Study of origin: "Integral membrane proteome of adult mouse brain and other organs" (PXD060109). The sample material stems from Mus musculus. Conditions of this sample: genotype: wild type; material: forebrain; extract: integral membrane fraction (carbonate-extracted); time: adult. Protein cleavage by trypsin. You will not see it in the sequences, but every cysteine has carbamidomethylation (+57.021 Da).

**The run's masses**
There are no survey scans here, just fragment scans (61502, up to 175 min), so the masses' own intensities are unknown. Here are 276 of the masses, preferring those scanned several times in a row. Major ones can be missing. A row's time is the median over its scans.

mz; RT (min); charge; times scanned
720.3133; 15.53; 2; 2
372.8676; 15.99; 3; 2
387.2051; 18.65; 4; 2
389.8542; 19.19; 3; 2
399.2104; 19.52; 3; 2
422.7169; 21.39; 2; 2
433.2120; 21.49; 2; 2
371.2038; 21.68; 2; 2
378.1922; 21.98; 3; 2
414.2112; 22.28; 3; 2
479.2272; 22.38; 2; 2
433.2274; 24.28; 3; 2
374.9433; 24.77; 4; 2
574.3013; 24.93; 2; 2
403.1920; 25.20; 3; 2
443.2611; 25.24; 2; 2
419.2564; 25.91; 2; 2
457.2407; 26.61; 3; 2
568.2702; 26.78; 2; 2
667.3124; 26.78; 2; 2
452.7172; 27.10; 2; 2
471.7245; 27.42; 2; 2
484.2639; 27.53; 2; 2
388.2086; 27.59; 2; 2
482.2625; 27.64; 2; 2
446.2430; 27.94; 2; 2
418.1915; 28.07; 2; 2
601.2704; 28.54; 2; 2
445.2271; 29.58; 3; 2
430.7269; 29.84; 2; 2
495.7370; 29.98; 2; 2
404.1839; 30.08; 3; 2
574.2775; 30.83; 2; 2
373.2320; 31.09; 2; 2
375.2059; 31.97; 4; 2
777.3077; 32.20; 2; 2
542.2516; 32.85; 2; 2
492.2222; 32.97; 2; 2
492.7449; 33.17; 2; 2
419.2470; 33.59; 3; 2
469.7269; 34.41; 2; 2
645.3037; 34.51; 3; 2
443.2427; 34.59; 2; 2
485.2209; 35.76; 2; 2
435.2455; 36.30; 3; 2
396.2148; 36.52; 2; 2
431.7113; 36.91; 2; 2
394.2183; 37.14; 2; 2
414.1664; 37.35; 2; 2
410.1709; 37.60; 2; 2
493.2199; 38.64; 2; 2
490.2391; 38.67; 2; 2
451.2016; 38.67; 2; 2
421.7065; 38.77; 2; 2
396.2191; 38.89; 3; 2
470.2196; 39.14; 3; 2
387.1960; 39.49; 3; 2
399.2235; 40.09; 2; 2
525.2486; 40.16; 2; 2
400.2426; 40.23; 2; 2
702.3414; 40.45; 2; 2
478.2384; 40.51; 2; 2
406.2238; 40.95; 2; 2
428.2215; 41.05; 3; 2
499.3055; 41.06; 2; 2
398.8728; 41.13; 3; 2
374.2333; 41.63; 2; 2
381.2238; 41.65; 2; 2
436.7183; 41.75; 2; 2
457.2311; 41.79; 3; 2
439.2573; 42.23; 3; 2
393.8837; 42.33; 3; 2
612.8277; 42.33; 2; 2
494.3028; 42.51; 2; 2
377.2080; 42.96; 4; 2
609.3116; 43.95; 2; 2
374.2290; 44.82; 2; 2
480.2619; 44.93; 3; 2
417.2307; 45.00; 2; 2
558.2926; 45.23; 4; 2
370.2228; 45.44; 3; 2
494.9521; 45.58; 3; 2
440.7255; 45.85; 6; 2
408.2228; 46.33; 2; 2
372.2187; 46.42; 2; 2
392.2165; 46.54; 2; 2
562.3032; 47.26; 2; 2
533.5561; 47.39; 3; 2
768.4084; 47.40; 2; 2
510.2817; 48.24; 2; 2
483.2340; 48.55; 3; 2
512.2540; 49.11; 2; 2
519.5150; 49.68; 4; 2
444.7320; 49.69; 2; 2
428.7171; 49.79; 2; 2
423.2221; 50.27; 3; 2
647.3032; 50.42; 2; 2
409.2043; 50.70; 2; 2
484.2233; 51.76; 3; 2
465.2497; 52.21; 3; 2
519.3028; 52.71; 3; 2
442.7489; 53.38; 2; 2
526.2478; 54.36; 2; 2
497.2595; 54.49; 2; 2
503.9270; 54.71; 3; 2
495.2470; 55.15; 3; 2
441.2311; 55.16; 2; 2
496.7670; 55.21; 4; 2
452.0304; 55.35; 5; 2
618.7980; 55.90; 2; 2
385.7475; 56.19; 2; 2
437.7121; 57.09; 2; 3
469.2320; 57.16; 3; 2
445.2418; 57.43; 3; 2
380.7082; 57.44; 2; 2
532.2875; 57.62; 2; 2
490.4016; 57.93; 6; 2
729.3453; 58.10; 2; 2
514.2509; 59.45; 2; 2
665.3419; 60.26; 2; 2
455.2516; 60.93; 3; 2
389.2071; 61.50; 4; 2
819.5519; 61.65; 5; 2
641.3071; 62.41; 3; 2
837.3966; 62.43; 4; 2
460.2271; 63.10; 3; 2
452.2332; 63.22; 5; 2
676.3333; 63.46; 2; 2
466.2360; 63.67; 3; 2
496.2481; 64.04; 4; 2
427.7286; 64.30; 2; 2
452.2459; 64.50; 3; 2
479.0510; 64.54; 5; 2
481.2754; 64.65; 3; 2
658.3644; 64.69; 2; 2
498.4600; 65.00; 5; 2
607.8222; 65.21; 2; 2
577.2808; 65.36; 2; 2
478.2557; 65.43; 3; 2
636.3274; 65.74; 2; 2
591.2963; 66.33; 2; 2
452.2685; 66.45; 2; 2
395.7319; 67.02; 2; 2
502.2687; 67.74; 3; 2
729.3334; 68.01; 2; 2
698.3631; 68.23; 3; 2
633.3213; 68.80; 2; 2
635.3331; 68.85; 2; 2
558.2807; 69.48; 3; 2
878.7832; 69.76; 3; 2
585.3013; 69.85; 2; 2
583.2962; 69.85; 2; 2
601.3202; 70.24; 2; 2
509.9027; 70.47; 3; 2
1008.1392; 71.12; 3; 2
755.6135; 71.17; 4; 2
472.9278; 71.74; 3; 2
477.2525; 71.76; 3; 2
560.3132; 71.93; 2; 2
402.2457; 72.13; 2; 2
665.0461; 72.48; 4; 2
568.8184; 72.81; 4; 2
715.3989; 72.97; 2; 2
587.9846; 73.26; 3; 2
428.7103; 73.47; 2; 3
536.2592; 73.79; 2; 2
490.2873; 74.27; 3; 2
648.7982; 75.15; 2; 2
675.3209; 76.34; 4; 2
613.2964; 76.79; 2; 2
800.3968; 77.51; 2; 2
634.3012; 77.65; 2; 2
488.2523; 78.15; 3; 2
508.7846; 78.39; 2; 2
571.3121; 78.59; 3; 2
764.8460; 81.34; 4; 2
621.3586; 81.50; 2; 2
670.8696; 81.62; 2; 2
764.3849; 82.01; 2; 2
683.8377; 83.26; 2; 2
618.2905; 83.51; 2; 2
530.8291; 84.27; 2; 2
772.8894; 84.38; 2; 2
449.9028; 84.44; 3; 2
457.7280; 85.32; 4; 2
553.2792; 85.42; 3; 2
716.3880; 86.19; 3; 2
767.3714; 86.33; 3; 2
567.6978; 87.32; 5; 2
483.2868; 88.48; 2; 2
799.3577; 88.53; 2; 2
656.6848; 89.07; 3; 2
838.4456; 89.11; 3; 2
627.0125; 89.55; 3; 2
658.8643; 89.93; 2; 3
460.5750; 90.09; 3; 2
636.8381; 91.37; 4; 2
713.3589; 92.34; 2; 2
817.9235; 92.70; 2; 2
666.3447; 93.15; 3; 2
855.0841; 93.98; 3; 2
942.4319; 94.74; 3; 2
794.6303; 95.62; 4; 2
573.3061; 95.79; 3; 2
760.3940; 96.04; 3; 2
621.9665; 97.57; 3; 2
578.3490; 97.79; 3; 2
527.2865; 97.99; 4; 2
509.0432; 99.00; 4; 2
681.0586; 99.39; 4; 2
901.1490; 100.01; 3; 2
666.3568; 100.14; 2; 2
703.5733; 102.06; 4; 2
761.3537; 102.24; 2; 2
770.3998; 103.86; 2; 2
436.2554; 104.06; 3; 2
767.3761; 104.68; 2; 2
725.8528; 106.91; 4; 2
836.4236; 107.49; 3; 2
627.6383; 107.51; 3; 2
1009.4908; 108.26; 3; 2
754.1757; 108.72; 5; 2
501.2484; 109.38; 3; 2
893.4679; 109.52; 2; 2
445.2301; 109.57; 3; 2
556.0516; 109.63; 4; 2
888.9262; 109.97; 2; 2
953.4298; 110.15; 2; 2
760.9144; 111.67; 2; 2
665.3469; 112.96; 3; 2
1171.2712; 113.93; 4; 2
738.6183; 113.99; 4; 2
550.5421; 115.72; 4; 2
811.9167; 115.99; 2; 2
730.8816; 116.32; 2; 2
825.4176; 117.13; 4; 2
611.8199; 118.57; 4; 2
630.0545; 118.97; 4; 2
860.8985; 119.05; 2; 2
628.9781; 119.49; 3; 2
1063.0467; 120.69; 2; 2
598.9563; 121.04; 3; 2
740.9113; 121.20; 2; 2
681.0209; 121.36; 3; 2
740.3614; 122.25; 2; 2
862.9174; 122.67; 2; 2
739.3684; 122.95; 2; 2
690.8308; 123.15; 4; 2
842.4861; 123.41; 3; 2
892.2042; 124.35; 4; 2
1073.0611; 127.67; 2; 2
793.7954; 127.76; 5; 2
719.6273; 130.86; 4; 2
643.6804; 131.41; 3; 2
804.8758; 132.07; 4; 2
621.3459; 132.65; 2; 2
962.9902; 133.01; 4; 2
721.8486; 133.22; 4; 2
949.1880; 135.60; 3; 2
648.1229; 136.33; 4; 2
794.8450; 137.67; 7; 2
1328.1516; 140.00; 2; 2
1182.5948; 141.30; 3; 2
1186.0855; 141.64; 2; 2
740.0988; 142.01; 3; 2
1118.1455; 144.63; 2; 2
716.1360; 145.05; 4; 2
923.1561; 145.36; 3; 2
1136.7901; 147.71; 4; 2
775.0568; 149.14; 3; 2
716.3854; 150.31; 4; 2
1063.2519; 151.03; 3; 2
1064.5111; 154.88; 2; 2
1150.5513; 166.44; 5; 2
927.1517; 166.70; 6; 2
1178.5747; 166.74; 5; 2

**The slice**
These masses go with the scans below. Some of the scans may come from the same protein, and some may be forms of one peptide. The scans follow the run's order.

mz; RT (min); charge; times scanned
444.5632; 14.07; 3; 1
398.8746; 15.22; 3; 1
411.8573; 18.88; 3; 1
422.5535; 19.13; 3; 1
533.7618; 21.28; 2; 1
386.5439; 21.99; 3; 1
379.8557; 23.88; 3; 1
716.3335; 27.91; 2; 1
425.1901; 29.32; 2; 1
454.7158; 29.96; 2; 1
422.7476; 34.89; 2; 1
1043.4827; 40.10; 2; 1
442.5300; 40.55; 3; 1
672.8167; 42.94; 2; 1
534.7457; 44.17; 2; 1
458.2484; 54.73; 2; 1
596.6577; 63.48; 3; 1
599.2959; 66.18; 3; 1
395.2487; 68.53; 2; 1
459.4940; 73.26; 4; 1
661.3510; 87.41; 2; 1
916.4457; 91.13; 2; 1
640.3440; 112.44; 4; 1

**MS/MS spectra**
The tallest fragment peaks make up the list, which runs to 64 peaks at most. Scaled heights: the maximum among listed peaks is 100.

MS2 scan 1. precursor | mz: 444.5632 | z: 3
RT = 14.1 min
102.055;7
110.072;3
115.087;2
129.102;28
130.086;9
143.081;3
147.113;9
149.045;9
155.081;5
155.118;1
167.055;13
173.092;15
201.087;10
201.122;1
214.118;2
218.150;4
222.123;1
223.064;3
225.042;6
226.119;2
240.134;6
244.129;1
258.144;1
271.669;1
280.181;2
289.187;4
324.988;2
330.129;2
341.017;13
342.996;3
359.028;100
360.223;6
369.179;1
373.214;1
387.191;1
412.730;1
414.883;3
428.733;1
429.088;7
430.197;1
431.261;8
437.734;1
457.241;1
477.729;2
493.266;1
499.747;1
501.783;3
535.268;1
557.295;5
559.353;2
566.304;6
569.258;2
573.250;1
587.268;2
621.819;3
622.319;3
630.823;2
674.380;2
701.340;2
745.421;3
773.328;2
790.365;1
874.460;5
Identified fragments: 147.113 y1 +K, 218.150 y2 +A, 289.187 y3 +A, 360.223 y4 +A, 431.261 y5 +A, 559.353 y6 +K, 280.181 y6^2, 674.380 y7 +D, 745.421 y8 +A, 373.214 y8^2, 874.460 y9 +E, 437.734 y9^2, 501.783 y10^2 +K, 566.304 y11^2 +E, 630.823 y12^2 +E, 201.087 b2 +AE, 330.129 b3 +E, 587.268 b5 +KE, 773.328 b7 +AD, 129.102 y1-18, 130.086 y1-17, 201.122 y2-17, 271.669 y6-17^2, 428.733 y9-18^2, 493.266 y10-17^2, 557.295 y11-18^2, 621.819 y12-18^2, 569.258 b5-18, 477.729 b9-18^2, 173.092 a2, 214.118 internal AAA, 102.055 imm(E), 622.319 y12-18^2 M+1
Assignment: AEEKEADKAAAAK (prob. 99%)

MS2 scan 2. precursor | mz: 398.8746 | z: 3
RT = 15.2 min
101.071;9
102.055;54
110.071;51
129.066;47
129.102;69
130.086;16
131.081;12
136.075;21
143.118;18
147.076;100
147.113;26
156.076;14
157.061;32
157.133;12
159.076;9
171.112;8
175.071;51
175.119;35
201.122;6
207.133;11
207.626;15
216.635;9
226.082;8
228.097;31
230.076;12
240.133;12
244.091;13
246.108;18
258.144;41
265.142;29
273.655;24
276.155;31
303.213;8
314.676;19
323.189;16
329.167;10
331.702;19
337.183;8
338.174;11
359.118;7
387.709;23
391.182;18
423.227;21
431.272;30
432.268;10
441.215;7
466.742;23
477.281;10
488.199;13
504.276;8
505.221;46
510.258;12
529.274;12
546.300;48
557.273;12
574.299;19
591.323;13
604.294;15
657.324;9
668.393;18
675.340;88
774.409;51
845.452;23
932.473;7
Identified fragments: 147.113 y1 +K, 276.155 y2 +E, 391.182 y3 +D, 505.221 y4 +N, 604.294 y5 +V, 129.102 b2^2 +KK, 477.281 b4 +GY, 591.323 b5 +N, 130.086 y1-17, 258.144 y2-18, 488.199 y4-17, 574.299 b5-17, 337.183 b6-17^2, 359.118 internal NDE, 102.055 imm(E), 136.075 imm(Y)
Assignment: KKGYNVNDEK (prob. 99%)

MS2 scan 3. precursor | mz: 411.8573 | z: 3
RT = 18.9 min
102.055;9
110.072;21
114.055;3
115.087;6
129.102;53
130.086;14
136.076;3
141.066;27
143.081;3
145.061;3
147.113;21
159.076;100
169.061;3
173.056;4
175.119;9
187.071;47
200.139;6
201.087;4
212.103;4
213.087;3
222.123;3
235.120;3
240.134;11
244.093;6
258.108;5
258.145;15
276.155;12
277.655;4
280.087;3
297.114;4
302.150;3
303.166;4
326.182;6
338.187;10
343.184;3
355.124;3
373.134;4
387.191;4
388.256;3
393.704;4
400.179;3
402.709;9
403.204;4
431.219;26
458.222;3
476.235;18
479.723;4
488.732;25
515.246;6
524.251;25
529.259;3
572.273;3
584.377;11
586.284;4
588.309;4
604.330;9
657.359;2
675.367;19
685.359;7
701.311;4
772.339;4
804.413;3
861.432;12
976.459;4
Identified fragments: 147.113 y1 +K, 276.155 y2 +E, 476.235 y4 +AE, 604.330 y5 +K, 675.367 y6 +A, 338.187 y6^2, 804.413 y7 +E, 402.709 y7^2, 861.432 y8 +G, 431.219 y8^2, 976.459 y9 +D, 488.732 y9^2, 524.251 y10^2 +A, 187.071 b2 +DA, 258.108 b3 +A, 373.134 b4 +D, 129.102 y1-18, 130.086 y1-17, 258.145 y2-18, 387.191 y3-18, 458.222 y4-18, 657.359 y6-18, 393.704 y7-18^2, 479.723 y9-18^2, 515.246 y10-18^2, 169.061 b2-18, 355.124 b4-18, 159.076 a2, 115.087 internal AA-28, 143.081 internal AA, 145.061 internal DG-28, 173.056 internal DG, 200.139 internal AK, 201.087 internal EA, 244.093 internal ADG, 102.055 imm(E)
Assignment: DAADGEAKAEEK (prob. 99%)

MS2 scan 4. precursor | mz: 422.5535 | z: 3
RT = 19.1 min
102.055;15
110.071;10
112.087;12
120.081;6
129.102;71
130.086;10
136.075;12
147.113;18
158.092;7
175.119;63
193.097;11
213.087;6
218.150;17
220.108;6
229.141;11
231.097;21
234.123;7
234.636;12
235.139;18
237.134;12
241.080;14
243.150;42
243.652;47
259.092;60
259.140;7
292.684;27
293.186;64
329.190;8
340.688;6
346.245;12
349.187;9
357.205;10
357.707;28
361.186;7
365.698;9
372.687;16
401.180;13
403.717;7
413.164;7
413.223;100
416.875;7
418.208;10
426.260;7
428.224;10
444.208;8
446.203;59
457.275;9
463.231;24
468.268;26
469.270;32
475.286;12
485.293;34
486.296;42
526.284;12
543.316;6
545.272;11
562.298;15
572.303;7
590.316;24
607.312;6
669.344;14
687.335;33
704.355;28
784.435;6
Identified fragments: 147.113 y1 +K, 218.150 y2 +A, 346.245 y3 +K, 475.286 y4 +E, 590.316 y5 +D, 704.355 y6 +N, 349.187 b3 +KGY, 463.231 b4 +N, 562.298 b5 +V, 129.102 y1-18, 130.086 y1-17, 457.275 y4-18, 229.141 y4-18^2, 572.303 y5-18, 687.335 y6-17, 446.203 b4-17, 545.272 b5-17, 416.875 precursor-17^3, 444.208 internal DEKA, 102.055 imm(E), 136.075 imm(Y)
Assignment: KGYNVNDEKAK (prob. 99%)

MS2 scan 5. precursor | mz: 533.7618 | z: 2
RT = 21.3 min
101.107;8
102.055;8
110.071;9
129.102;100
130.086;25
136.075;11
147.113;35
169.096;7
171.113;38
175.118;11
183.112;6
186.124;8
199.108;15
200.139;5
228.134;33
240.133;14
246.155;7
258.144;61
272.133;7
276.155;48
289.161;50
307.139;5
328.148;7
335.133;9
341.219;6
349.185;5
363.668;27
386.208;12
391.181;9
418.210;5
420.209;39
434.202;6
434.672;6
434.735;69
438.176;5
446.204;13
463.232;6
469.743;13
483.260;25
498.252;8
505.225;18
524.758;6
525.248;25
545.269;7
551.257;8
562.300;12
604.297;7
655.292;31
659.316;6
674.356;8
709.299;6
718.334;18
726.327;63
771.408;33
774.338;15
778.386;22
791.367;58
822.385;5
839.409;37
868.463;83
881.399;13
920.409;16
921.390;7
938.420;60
Compared with scan 2, this peptide measures about 128.09 Da lighter. Recurring here: scan 2's y1, y2, y3, y4 and y5. Moved by the same mass: that scan's b4 to 349.185 (b3 here), b5 to 463.232 (b4 here).
Identified fragments: 147.113 y1 +K, 276.155 y2 +E, 391.181 y3 +D, 505.225 y4 +N, 604.297 y5 +V, 718.334 y6 +N, 881.399 y7 +Y, 938.420 y8 +G, 186.124 b2 +KG, 349.185 b3 +Y, 463.232 b4 +N, 562.300 b5 +V, 791.367 b7 +ND, 920.409 b8 +E, 129.102 y1-18, 130.086 y1-17, 258.144 y2-18, 921.390 y8-17, 169.096 b2-17, 446.204 b4-17, 545.269 b5-17, 659.316 b6-17, 774.338 b7-17, 101.107 a1, 524.758 precursor-18^2, 525.248 precursor-17^2, 335.133 internal GYN, 434.202 internal GYNV, 102.055 imm(E), 136.075 imm(Y)
Assignment: KGYNVNDEK (prob. 99%)

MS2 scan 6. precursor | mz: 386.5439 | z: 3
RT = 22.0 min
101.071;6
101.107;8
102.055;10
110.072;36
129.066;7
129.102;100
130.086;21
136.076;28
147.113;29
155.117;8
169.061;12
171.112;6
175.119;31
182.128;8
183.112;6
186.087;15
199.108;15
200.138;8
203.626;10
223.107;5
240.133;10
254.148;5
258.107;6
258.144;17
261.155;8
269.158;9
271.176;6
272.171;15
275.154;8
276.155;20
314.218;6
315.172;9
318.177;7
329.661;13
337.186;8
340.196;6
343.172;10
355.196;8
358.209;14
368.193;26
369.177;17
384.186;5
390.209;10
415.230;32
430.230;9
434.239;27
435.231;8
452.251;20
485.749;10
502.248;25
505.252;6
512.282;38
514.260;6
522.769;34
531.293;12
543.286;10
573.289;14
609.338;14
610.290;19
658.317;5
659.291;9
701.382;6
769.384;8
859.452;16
Identified fragments: 147.113 y1 +K, 276.155 y2 +E, 502.248 y4 +PE, 573.289 y5 +A, 701.382 y6 +K, 859.452 y8 +GT, 430.230 y8^2, 522.769 y10^2 +GQ, 171.112 b2 +IG, 129.102 y1-18, 130.086 y1-17, 258.144 y2-18, 485.749 y9-17^2, 514.260 y10-17^2, 271.176 a3, 358.209 internal GTKA, 415.230 internal QGTK, 101.071 imm(Q), 101.107 imm(K), 102.055 imm(E)
Assignment: IGQGTKAPEEK (prob. 99%)

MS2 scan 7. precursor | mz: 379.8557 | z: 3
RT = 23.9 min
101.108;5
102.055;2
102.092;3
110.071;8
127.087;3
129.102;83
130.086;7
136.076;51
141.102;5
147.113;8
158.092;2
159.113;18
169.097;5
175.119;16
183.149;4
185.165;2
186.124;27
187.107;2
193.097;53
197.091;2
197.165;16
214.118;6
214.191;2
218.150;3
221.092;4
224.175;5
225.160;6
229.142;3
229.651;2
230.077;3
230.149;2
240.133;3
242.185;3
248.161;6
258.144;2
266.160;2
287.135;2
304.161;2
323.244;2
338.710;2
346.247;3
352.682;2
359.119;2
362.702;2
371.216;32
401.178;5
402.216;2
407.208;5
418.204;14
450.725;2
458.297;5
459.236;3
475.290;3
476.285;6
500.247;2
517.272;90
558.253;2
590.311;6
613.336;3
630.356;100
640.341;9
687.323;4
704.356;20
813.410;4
Compared with scan 4, this peptide measures about 128.09 Da lighter. Shared peaks include scan 4's y1, y2, y3, y4, y5 and y6. Moved by the same mass: that scan's b3 to 221.092 (b2 here).
Identified fragments: 147.113 y1 +K, 218.150 y2 +A, 346.247 y3 +K, 475.290 y4 +E, 590.311 y5 +D, 704.356 y6 +N, 352.682 y6^2, 402.216 y7^2 +V, 459.236 y8^2 +N, 221.092 b2 +GY, 129.102 y1-18, 130.086 y1-17, 229.142 y4-18^2, 687.323 y6-17, 450.725 y8-17^2, 193.097 a2, 359.119 internal NDE, 101.108 imm(K), 102.055 imm(E), 136.076 imm(Y)
Assignment: GYNVNDEKAK (prob. 99%)

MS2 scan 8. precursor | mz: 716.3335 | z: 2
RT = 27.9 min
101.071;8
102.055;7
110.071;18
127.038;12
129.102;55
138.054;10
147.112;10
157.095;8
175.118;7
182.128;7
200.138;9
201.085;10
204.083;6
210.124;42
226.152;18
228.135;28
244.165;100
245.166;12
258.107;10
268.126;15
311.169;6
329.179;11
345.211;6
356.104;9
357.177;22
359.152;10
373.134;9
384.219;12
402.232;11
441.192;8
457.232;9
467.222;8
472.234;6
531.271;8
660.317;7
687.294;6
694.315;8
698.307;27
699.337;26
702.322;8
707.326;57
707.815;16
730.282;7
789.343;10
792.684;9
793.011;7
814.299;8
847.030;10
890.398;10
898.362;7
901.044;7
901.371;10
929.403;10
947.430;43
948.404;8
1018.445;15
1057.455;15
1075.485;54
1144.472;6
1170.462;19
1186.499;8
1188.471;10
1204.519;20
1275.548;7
Identified fragments: 147.112 y1 +K, 244.165 y2 +P, 345.211 y3 +T, 402.232 y4 +G, 531.271 y5 +E, 660.317 y6 +E, 789.343 y7 +E, 890.398 y8 +T, 947.430 y9 +G, 1018.445 y10 +A, 1075.485 y11 +G, 1204.519 y12 +E, 1275.548 y13 +A, 157.095 b1 +(+27.99)-K, 228.135 b2 +A, 357.177 b3 +E, 901.371 b9, 1188.471 b12 +EGT, 226.152 y2-18, 384.219 y4-18, 929.403 y9-18, 1057.455 y11-18, 1186.499 y12-18, 210.124 b2-18, 467.222 b5-18, 1170.462 b12-18, 129.102 a1, 200.138 a2, 329.179 a3, 707.326 precursor-18^2, 707.815 precursor-17^2, 201.085 internal AE, 258.107 internal AEG, 359.152 internal AGTE, 102.055 imm(E), 245.166 y2 M+1
Assignment: (+27.99)-KAEGAGTEEEGTPK (prob. 65%); K(+27.99)AEGAGTEEEGTPK (prob. 25%)

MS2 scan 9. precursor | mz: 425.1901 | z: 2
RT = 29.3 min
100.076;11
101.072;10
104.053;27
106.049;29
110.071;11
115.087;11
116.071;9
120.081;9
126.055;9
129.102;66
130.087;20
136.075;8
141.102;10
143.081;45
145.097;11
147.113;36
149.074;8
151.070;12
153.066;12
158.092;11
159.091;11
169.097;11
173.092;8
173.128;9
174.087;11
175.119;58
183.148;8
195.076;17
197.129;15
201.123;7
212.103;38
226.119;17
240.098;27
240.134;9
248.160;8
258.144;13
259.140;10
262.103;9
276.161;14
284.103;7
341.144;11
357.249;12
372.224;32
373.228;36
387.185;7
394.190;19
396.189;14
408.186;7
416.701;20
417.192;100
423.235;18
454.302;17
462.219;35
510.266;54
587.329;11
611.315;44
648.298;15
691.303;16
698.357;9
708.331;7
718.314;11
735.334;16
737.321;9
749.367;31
Identified fragments: 147.113 y1 +K, 462.219 y4 +GEE, 648.298 y5 +W, 735.334 y6 +S, 129.102 y1-18, 130.087 y1-17, 258.144 y2-18, 387.185 y3-18, 718.314 y6-17, 174.087 a2, 159.091 imm(W)
Assignment: NSWGEEK (prob. 90%)

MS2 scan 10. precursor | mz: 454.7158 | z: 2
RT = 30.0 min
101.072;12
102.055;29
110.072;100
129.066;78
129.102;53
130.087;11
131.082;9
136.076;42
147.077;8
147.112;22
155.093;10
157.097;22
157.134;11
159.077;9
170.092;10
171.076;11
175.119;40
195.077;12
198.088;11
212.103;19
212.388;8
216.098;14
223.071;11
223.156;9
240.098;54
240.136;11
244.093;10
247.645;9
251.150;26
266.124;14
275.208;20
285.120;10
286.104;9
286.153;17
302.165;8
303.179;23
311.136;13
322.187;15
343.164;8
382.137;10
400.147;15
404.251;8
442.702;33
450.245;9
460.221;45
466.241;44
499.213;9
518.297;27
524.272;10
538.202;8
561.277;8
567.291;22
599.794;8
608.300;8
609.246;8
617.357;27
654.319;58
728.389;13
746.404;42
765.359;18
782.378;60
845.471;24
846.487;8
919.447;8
Identified fragments: none made
Assignment: no peptide assigned
Part of the spectrum fits: VGGTSDVEVNEKK, 3+, precursor 454.57. Ions: 147.112 y1, 157.097 b2, 275.208 y2, 404.251 y3, 518.297 y4, 617.357 y5, 746.404 y6, 845.471 y7

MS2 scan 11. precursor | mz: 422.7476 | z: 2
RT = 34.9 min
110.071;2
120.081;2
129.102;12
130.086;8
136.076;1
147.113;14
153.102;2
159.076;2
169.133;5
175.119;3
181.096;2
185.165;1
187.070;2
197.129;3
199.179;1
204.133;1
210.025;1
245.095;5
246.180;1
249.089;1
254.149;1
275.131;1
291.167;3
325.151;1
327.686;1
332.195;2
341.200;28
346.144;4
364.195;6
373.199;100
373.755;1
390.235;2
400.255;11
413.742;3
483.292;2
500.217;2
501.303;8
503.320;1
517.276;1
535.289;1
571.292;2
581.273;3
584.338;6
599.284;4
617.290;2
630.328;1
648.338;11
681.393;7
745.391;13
Identified fragments: 147.113 y1 +K, 204.133 y2 +G, 291.167 y3 +S, 390.235 y4 +V, 503.320 y5 +L, 129.102 y1-18, 130.086 y1-17, 325.151 b3-17, 413.742 precursor-18^2
Assignment: QNVLVSGK (prob. 90%)

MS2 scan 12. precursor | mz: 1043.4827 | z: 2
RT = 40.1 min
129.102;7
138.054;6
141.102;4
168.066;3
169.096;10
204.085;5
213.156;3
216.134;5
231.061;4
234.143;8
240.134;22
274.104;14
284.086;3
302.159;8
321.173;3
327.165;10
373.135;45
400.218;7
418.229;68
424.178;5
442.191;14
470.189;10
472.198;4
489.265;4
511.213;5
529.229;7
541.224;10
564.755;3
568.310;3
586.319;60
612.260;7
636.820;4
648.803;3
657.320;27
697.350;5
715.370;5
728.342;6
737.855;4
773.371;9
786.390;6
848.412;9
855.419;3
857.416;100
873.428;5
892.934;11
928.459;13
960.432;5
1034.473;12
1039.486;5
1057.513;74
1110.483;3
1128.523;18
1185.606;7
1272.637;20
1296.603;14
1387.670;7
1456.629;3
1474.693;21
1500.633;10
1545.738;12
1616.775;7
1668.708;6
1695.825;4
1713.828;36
Identified fragments: 234.143 y2 +SK, 321.173 y3 +S, 418.229 y4 +P, 489.265 y5 +A, 586.319 y6 +P, 715.370 y7 +E, 786.390 y8 +A, 873.428 y9 +S, 1057.513 y11 +PS, 1185.606 y12 +K, 1272.637 y13 +S, 636.820 y13^2, 1387.670 y14 +D, 1474.693 y15 +S, 737.855 y15^2, 1545.738 y16 +A, 773.371 y16^2, 1616.775 y17 +A, 1713.828 y18 +P, 857.416 y18^2, 892.934 y19^2 +A, 928.459 y20^2 +A, 231.061 b2 +(+27.99)-SD, 373.135 b4 +AA, 470.189 b5 +P, 541.224 b6 +A, 612.260 b7 +A, 1500.633 b16, 1668.708 b18 +PA, 129.102 y1-18, 216.134 y2-18, 400.218 y4-18, 568.310 y6-18, 697.350 y7-18, 855.419 y9-18, 1695.825 y18-18, 848.412 y18-18^2, 284.086 b3-18, 274.104 a3, 442.191 a5, 1034.473 precursor-18^2, 141.102 internal AP-28, 169.096 internal AP, 240.134 internal AAP, 327.165 internal PAAS
Assignment: (+27.99)-SDAAPAASDSKPSSAEPAPSSK (prob. 75%); S(+27.99)DAAPAASDSKPSSAEPAPSSK (prob. 10%)

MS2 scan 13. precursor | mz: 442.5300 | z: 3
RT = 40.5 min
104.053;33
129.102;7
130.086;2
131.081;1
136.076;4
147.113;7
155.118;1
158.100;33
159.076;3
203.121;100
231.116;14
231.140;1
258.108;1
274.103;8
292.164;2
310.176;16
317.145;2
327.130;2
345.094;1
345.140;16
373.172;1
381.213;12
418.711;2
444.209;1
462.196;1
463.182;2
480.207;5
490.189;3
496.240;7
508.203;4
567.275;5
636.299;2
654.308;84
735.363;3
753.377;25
Identified fragments: none made
Assignment: no reliable match
Part of the spectrum fits: MVSADAYK, 2+, precursor 442.71. Ions: 147.113 y1, 231.116 b2, 310.176 y2, 381.213 y3, 496.240 y4, 567.275 y5, 654.308 y6, 753.377 y7

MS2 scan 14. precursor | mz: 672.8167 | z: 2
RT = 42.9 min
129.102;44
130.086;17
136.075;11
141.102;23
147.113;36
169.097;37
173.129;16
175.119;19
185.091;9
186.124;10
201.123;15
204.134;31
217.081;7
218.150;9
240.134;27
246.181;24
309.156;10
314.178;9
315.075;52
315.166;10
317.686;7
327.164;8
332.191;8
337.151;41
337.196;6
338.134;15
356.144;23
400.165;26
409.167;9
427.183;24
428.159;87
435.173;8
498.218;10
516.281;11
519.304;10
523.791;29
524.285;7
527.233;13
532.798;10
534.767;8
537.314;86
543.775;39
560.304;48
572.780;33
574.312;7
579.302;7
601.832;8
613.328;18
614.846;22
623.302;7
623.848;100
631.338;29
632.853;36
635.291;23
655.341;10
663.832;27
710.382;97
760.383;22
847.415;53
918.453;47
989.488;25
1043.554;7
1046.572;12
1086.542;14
Identified fragments: 147.113 y1 +K, 218.150 y2 +A, 560.304 y6, 631.338 y7 +A, 760.383 y8 +E, 847.415 y9 +S, 918.453 y10 +A, 989.488 y11 +A, 1086.542 y12 +P, 543.775 y12^2, 356.144 b3 +(+27.99)-ETP, 427.183 b4 +A, 498.218 b5 +A, 129.102 y1-18, 130.086 y1-17, 201.123 y2-17, 613.328 y7-18, 534.767 y12-18^2, 338.134 b3-18, 409.167 b4-18, 240.134 internal PAA, 327.164 internal PAAS
Assignment: (+27.99)-ETPAASEAPSSAAK (prob. 85%); anything else (prob. 15%)

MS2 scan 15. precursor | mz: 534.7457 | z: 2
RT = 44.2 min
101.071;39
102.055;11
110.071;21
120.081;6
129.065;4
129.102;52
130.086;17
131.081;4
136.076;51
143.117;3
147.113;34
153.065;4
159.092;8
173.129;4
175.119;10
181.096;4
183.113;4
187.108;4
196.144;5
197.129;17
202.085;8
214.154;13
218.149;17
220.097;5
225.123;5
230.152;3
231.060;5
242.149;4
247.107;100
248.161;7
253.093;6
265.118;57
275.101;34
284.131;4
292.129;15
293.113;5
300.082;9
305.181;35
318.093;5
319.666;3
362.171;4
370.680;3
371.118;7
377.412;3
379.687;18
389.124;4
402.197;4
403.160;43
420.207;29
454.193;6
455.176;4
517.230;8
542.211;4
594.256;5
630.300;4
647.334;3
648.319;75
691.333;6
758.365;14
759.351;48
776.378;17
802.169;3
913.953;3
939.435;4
Identified fragments: 147.113 y1 +K, 218.149 y2 +A, 305.181 y3 +S, 420.207 y4 +D, 648.319 y6 +LS(+27.99), 776.378 y7 +Q, 939.435 y8 +Y, 293.113 b2 +EY, 129.102 y1-18, 130.086 y1-17, 402.197 y4-18, 630.300 y6-18, 758.365 y7-18, 759.351 y7-17, 379.687 y7-18^2, 275.101 b2-18, 403.160 b3-18, 517.230 b4-17, 102.055 a1, 265.118 a2, 214.154 internal QL-28, 231.060 internal S(+27.99)D, 242.149 internal QL, 292.129 internal YQ, 300.082 internal S(+27.99)DS-18, 318.093 internal S(+27.99)DS, 101.071 imm(Q), 136.076 imm(Y)
Assignment: EYQLS(+27.99)DSAK (prob. 90%)

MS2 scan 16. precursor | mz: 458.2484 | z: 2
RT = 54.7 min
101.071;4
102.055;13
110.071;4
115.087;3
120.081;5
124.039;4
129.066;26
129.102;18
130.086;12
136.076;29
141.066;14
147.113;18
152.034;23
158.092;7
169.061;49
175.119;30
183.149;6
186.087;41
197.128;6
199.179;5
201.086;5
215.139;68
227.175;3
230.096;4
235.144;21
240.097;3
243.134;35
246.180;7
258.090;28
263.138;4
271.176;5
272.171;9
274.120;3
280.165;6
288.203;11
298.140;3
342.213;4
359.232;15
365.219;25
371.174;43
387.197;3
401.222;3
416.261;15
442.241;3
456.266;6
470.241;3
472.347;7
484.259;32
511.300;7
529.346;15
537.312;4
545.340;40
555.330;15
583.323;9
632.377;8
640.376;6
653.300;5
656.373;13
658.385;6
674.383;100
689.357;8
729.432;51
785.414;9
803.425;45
Identified fragments: 175.119 y1 +R, 288.203 y2 +L, 416.261 y3 +Q, 529.346 y4 +L, 658.385 y5 +E, 729.432 y6 +A, 365.219 y6^2, 158.092 y1-17, 271.176 y2-17, 640.376 y5-18, 169.061 b2-18, 240.097 b3-18, 102.055 a1, 101.071 imm(Q)
Assignment: EGAELQLR (prob. 99%)

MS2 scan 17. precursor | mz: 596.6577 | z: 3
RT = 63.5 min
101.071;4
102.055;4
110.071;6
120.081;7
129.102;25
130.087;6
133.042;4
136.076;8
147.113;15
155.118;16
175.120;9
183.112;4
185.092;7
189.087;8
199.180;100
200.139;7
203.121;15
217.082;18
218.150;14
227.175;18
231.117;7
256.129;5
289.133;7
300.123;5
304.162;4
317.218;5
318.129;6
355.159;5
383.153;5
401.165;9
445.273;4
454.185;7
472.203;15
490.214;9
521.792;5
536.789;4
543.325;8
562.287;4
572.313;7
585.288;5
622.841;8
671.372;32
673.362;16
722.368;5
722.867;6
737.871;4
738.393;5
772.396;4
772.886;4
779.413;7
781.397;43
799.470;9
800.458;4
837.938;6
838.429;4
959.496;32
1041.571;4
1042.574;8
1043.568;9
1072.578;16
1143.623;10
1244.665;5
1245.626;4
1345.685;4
Identified fragments: 147.113 y1 +K, 218.150 y2 +A, 317.218 y3 +V, 445.273 y4 +Q, 671.372 y6 +PE, 799.470 y7 +K, 959.496 y8 +C, 1072.578 y9 +I, 536.789 y9^2, 1143.623 y10 +A, 572.313 y10^2, 1244.665 y11 +T, 622.841 y11^2, 673.362 y12^2 +T, 781.397 y14^2 +SE, 837.938 y15^2 +I, 227.175 b2 +LI, 129.102 y1-18, 130.087 y1-17, 200.139 y2-18, 772.396 y14-18^2, 772.886 y14-17^2, 199.180 a2, 189.087 internal SE-28, 217.082 internal SE, 289.133 internal CK, 318.129 internal SET, 355.159 internal PEQ, 101.071 imm(Q), 102.055 imm(E), 133.042 imm(C(cam))
Assignment: LISETTAICKPEQVAK (prob. 99%)

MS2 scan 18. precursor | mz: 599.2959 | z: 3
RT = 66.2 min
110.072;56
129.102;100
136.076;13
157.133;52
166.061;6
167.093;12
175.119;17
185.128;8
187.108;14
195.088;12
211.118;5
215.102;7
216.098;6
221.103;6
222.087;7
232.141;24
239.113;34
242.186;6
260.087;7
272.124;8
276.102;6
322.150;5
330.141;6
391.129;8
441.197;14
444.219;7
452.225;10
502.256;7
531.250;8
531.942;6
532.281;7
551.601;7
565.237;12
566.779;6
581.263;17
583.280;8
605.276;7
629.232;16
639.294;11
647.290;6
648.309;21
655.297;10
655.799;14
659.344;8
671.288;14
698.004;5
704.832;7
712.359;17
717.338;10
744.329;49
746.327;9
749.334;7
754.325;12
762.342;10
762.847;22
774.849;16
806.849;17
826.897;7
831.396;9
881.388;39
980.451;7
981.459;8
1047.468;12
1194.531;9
Identified fragments: 175.119 y1 +R, 502.256 y8^2, 566.779 y9^2 +E, 648.309 y10^2 +Y, 712.359 y11^2 +K, 531.942 y13^3 +GL, 260.087 b3 +SDG, 136.076 imm(Y), 532.281 y13^3 M+1
Assignment: SDGLKYEGEWVSNRR (prob. 90%)
Probably mixed in: AIDGVM(+15.99)FSEGDKSPDGR, 3+, precursor 599.61. Ions: 185.128 b2, 232.141 y2, 444.219 y4, 531.250 y5, 659.344 y6, 831.396 y8, 1047.468 y10, 1194.531 y11

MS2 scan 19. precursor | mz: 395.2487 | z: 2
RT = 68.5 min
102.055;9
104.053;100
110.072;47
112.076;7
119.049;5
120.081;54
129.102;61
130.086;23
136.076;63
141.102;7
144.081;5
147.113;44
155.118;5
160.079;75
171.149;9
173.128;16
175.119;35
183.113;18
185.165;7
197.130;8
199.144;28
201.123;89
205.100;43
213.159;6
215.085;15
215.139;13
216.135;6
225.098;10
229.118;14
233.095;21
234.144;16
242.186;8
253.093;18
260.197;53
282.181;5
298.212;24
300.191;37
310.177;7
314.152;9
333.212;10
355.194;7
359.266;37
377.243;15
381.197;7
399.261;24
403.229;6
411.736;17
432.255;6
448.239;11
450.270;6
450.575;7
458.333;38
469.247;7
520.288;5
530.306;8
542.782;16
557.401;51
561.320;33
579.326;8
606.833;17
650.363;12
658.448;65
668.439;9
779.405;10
Identified fragments: 147.113 y1 +K, 260.197 y2 +L, 359.266 y3 +V, 458.333 y4 +V, 557.401 y5 +V, 658.448 y6 +T, 233.095 b2 +MT, 129.102 y1-18, 130.086 y1-17, 242.186 y2-18, 215.085 b2-18, 314.152 b3-18, 205.100 a2, 282.181 internal TVV-18, 298.212 internal VVV, 300.191 internal TVV, 399.261 internal TVVV, 104.053 imm(M)
Assignment: MTVVVLK (prob. 99%)

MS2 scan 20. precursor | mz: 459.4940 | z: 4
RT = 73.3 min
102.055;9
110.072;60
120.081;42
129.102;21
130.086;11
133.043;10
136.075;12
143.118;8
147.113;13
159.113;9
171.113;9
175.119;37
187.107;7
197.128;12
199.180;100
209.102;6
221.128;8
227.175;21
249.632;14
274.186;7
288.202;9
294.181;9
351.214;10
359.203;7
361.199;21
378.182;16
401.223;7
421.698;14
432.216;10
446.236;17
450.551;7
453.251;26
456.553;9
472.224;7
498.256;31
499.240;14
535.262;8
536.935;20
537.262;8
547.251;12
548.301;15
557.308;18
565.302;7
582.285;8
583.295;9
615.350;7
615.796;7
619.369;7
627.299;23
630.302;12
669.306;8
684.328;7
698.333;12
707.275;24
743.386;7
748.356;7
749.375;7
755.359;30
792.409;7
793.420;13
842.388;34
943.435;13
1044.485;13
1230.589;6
Identified fragments: 175.119 y1 +R, 361.199 y2 +W, 498.256 y3 +H, 249.632 y3^2, 627.299 y4 +E, 698.333 y5 +A, 755.359 y6 +G, 378.182 y6^2, 842.388 y7 +S, 421.698 y7^2, 943.435 y8 +T, 472.224 y8^2, 1044.485 y9 +T, 1230.589 y11 +SV, 615.796 y11^2, 684.328 y12^2 +H, 456.553 y12^3, 748.356 y14^2 +GA, 499.240 y14^3, 536.935 y15^3 +L, 227.175 b2 +LI, 199.180 a2, 143.118 internal LG-28, 159.113 internal SV-28, 171.113 internal LG, 187.107 internal SV, 209.102 internal AH, 102.055 imm(E), 110.072 imm(H)
Assignment: LILGAHSVTTSGAEHWR (prob. 99%)

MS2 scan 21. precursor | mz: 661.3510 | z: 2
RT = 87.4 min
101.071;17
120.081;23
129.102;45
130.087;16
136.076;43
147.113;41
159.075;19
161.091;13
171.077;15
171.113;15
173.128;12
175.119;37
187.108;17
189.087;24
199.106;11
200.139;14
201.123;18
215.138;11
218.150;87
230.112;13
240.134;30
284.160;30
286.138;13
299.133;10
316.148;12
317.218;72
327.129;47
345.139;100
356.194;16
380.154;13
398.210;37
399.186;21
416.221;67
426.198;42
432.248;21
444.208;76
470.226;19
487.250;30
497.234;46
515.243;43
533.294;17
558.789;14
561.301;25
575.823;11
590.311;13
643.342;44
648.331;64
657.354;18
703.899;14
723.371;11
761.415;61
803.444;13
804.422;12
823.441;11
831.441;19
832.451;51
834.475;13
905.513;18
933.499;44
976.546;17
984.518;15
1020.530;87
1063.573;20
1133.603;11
Identified fragments: 175.119 y1 +R, 561.301 y5, 648.331 y6 +S, 832.451 y8 +AL, 933.499 y9 +T, 1020.530 y10 +S, 189.087 b2 +TS, 171.077 b2-18, 284.160 b3-18, 161.091 a2
Assignment: TSLSTALSSGLER (prob. 99%)

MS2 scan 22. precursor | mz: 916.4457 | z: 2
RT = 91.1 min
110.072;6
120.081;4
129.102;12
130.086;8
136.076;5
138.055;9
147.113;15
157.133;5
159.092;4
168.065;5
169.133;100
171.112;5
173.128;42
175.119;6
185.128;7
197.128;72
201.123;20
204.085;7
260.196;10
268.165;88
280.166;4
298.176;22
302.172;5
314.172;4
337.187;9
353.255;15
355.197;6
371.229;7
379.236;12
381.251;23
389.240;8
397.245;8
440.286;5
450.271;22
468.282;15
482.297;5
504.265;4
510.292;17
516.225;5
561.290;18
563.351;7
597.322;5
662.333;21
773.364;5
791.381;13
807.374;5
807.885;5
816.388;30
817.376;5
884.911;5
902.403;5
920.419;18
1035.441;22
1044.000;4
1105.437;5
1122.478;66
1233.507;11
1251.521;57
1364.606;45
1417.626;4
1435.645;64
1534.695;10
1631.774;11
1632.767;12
Identified fragments: 147.113 y1 +K, 260.196 y2 +L, 389.240 y3 +E, 504.265 y4 +D, 561.290 y5 +G, 662.333 y6 +T, 791.381 y7 +E, 920.419 y8 +E, 1035.441 y9 +D, 1122.478 y10 +S, 1251.521 y11 +E, 1364.606 y12 +L, 1435.645 y13 +A, 1631.774 y15 +PV, 816.388 y15^2, 201.123 b2 +SL, 298.176 b3 +P, 397.245 b4 +V, 468.282 b5 +A, 129.102 y1-18, 130.086 y1-17, 371.229 y3-18, 773.364 y7-18, 902.403 y8-18, 1233.507 y11-18, 1417.626 y13-18, 807.374 y15-18^2, 280.166 b3-18, 379.236 b4-18, 450.271 b5-18, 563.351 b6-18, 173.128 a2, 440.286 a5, 157.133 internal AL-28, 169.133 internal PV-28, 171.112 internal VA, 185.128 internal AL, 197.128 internal PV, 268.165 internal PVA, 314.172 internal ALE, 381.251 internal LPVA, 510.292 internal PVALE, 597.322 internal PVALES, 1632.767 y15 M+1
Assignment: SLPVALESDEETGDELK (prob. 99%)

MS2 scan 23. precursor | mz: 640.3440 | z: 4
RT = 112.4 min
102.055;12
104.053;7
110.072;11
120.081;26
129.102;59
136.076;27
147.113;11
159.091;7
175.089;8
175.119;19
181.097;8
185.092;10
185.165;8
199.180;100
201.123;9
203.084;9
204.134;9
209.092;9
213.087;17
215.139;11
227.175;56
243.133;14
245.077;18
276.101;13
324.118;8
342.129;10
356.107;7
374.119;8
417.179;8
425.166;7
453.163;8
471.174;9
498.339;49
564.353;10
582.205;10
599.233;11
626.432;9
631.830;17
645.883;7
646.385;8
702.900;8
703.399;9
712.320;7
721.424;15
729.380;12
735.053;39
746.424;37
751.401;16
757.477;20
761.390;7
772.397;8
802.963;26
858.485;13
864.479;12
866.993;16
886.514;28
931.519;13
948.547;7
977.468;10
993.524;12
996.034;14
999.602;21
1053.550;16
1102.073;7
Identified fragments: 175.119 y1 +R, 498.339 y4 +PLL, 626.432 y5 +K, 757.477 y6 +M, 886.514 y7 +E, 999.602 y8 +L, 564.353 y9^2 +K, 645.883 y10^2 +Y, 702.900 y11^2 +N, 746.424 y12^2 +S, 802.963 y13^2 +L, 866.993 y14^2 +Q, 931.519 y15^2 +E, 996.034 y16^2 +E, 1053.550 y17^2 +D, 1102.073 y18^2 +P, 735.053 y18^3, 227.175 b2 +LL, 858.485 y14-17^2, 199.180 a2, 185.092 internal PD-28, 201.123 internal LS, 213.087 internal PD, 215.139 internal LE-28, 243.133 internal LE, 245.077 internal DE, 324.118 internal EPD-18, 342.129 internal EPD, 356.107 internal DEE-18, 374.119 internal DEE, 471.174 internal EPDE, 599.233 internal PDEEQ, 102.055 imm(E), 104.053 imm(M), 136.076 imm(Y), 646.385 y10^2 M+1, 703.399 y11^2 M+1
Assignment: LLEPDEEQLSNYKLEMKPLLR (prob. 99%)

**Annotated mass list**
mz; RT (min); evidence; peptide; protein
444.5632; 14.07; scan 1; AEEKEADKAAAAK; Basp1
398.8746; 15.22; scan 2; KKGYNVNDEK; Basp1
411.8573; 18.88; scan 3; DAADGEAKAEEK; Basp1
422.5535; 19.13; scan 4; KGYNVNDEKAK; Basp1
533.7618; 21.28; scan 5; KGYNVNDEK; Basp1
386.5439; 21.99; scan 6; IGQGTKAPEEK; Prkcb
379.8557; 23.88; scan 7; GYNVNDEKAK; Basp1
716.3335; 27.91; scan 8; (+27.99)-KAEGAGTEEEGTPK (site uncertain); Basp1
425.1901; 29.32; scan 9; NSWGEEK; Jph3
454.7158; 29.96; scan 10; unassigned; -
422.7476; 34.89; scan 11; QNVLVSGK; Jph3
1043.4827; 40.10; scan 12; (+27.99)-SDAAPAASDSKPSSAEPAPSSK (site uncertain); Basp1
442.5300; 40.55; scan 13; unassigned; -
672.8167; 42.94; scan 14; (+27.99)-ETPAASEAPSSAAK; Basp1
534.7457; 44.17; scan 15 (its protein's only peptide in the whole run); EYQLS(+27.99)DSAK; Gna14 (rests on one peptide)
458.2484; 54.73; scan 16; EGAELQLR; Gaa
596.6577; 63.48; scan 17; LISETTAICKPEQVAK; Kdsr
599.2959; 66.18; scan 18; SDGLKYEGEWVSNRR; Jph3
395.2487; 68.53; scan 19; MTVVVLK; Syt11
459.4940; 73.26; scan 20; LILGAHSVTTSGAEHWR; Syt11
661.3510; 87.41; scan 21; TSLSTALSSGLER; Rab11fip5
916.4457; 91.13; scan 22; SLPVALESDEETGDELK; Jph3
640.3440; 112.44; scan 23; LLEPDEEQLSNYKLEMKPLLR; Jph3

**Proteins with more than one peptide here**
- Scans 1, 2, 3, 4, 5, 7, 8, 12 and 14: 9 peptides of Brain acid soluble protein 1 (Basp1, Q91XV3). These scans cover residues 9-20, 25-38, 61-81 and 160-195 of its 226 residues.
- Scans 9, 11, 18, 22 and 23: 5 peptides of Junctophilin-3 (Jph3, Q9ET77). These scans cover residues 306-320, 340-347, 529-535, 600-620 and 699-715 of its 744 residues.
- Scans 19 and 20: 2 peptides of Synaptotagmin-11 (Syt11, Q9R0N3). These scans cover residues 307-313 and 395-411 of its 430 residues.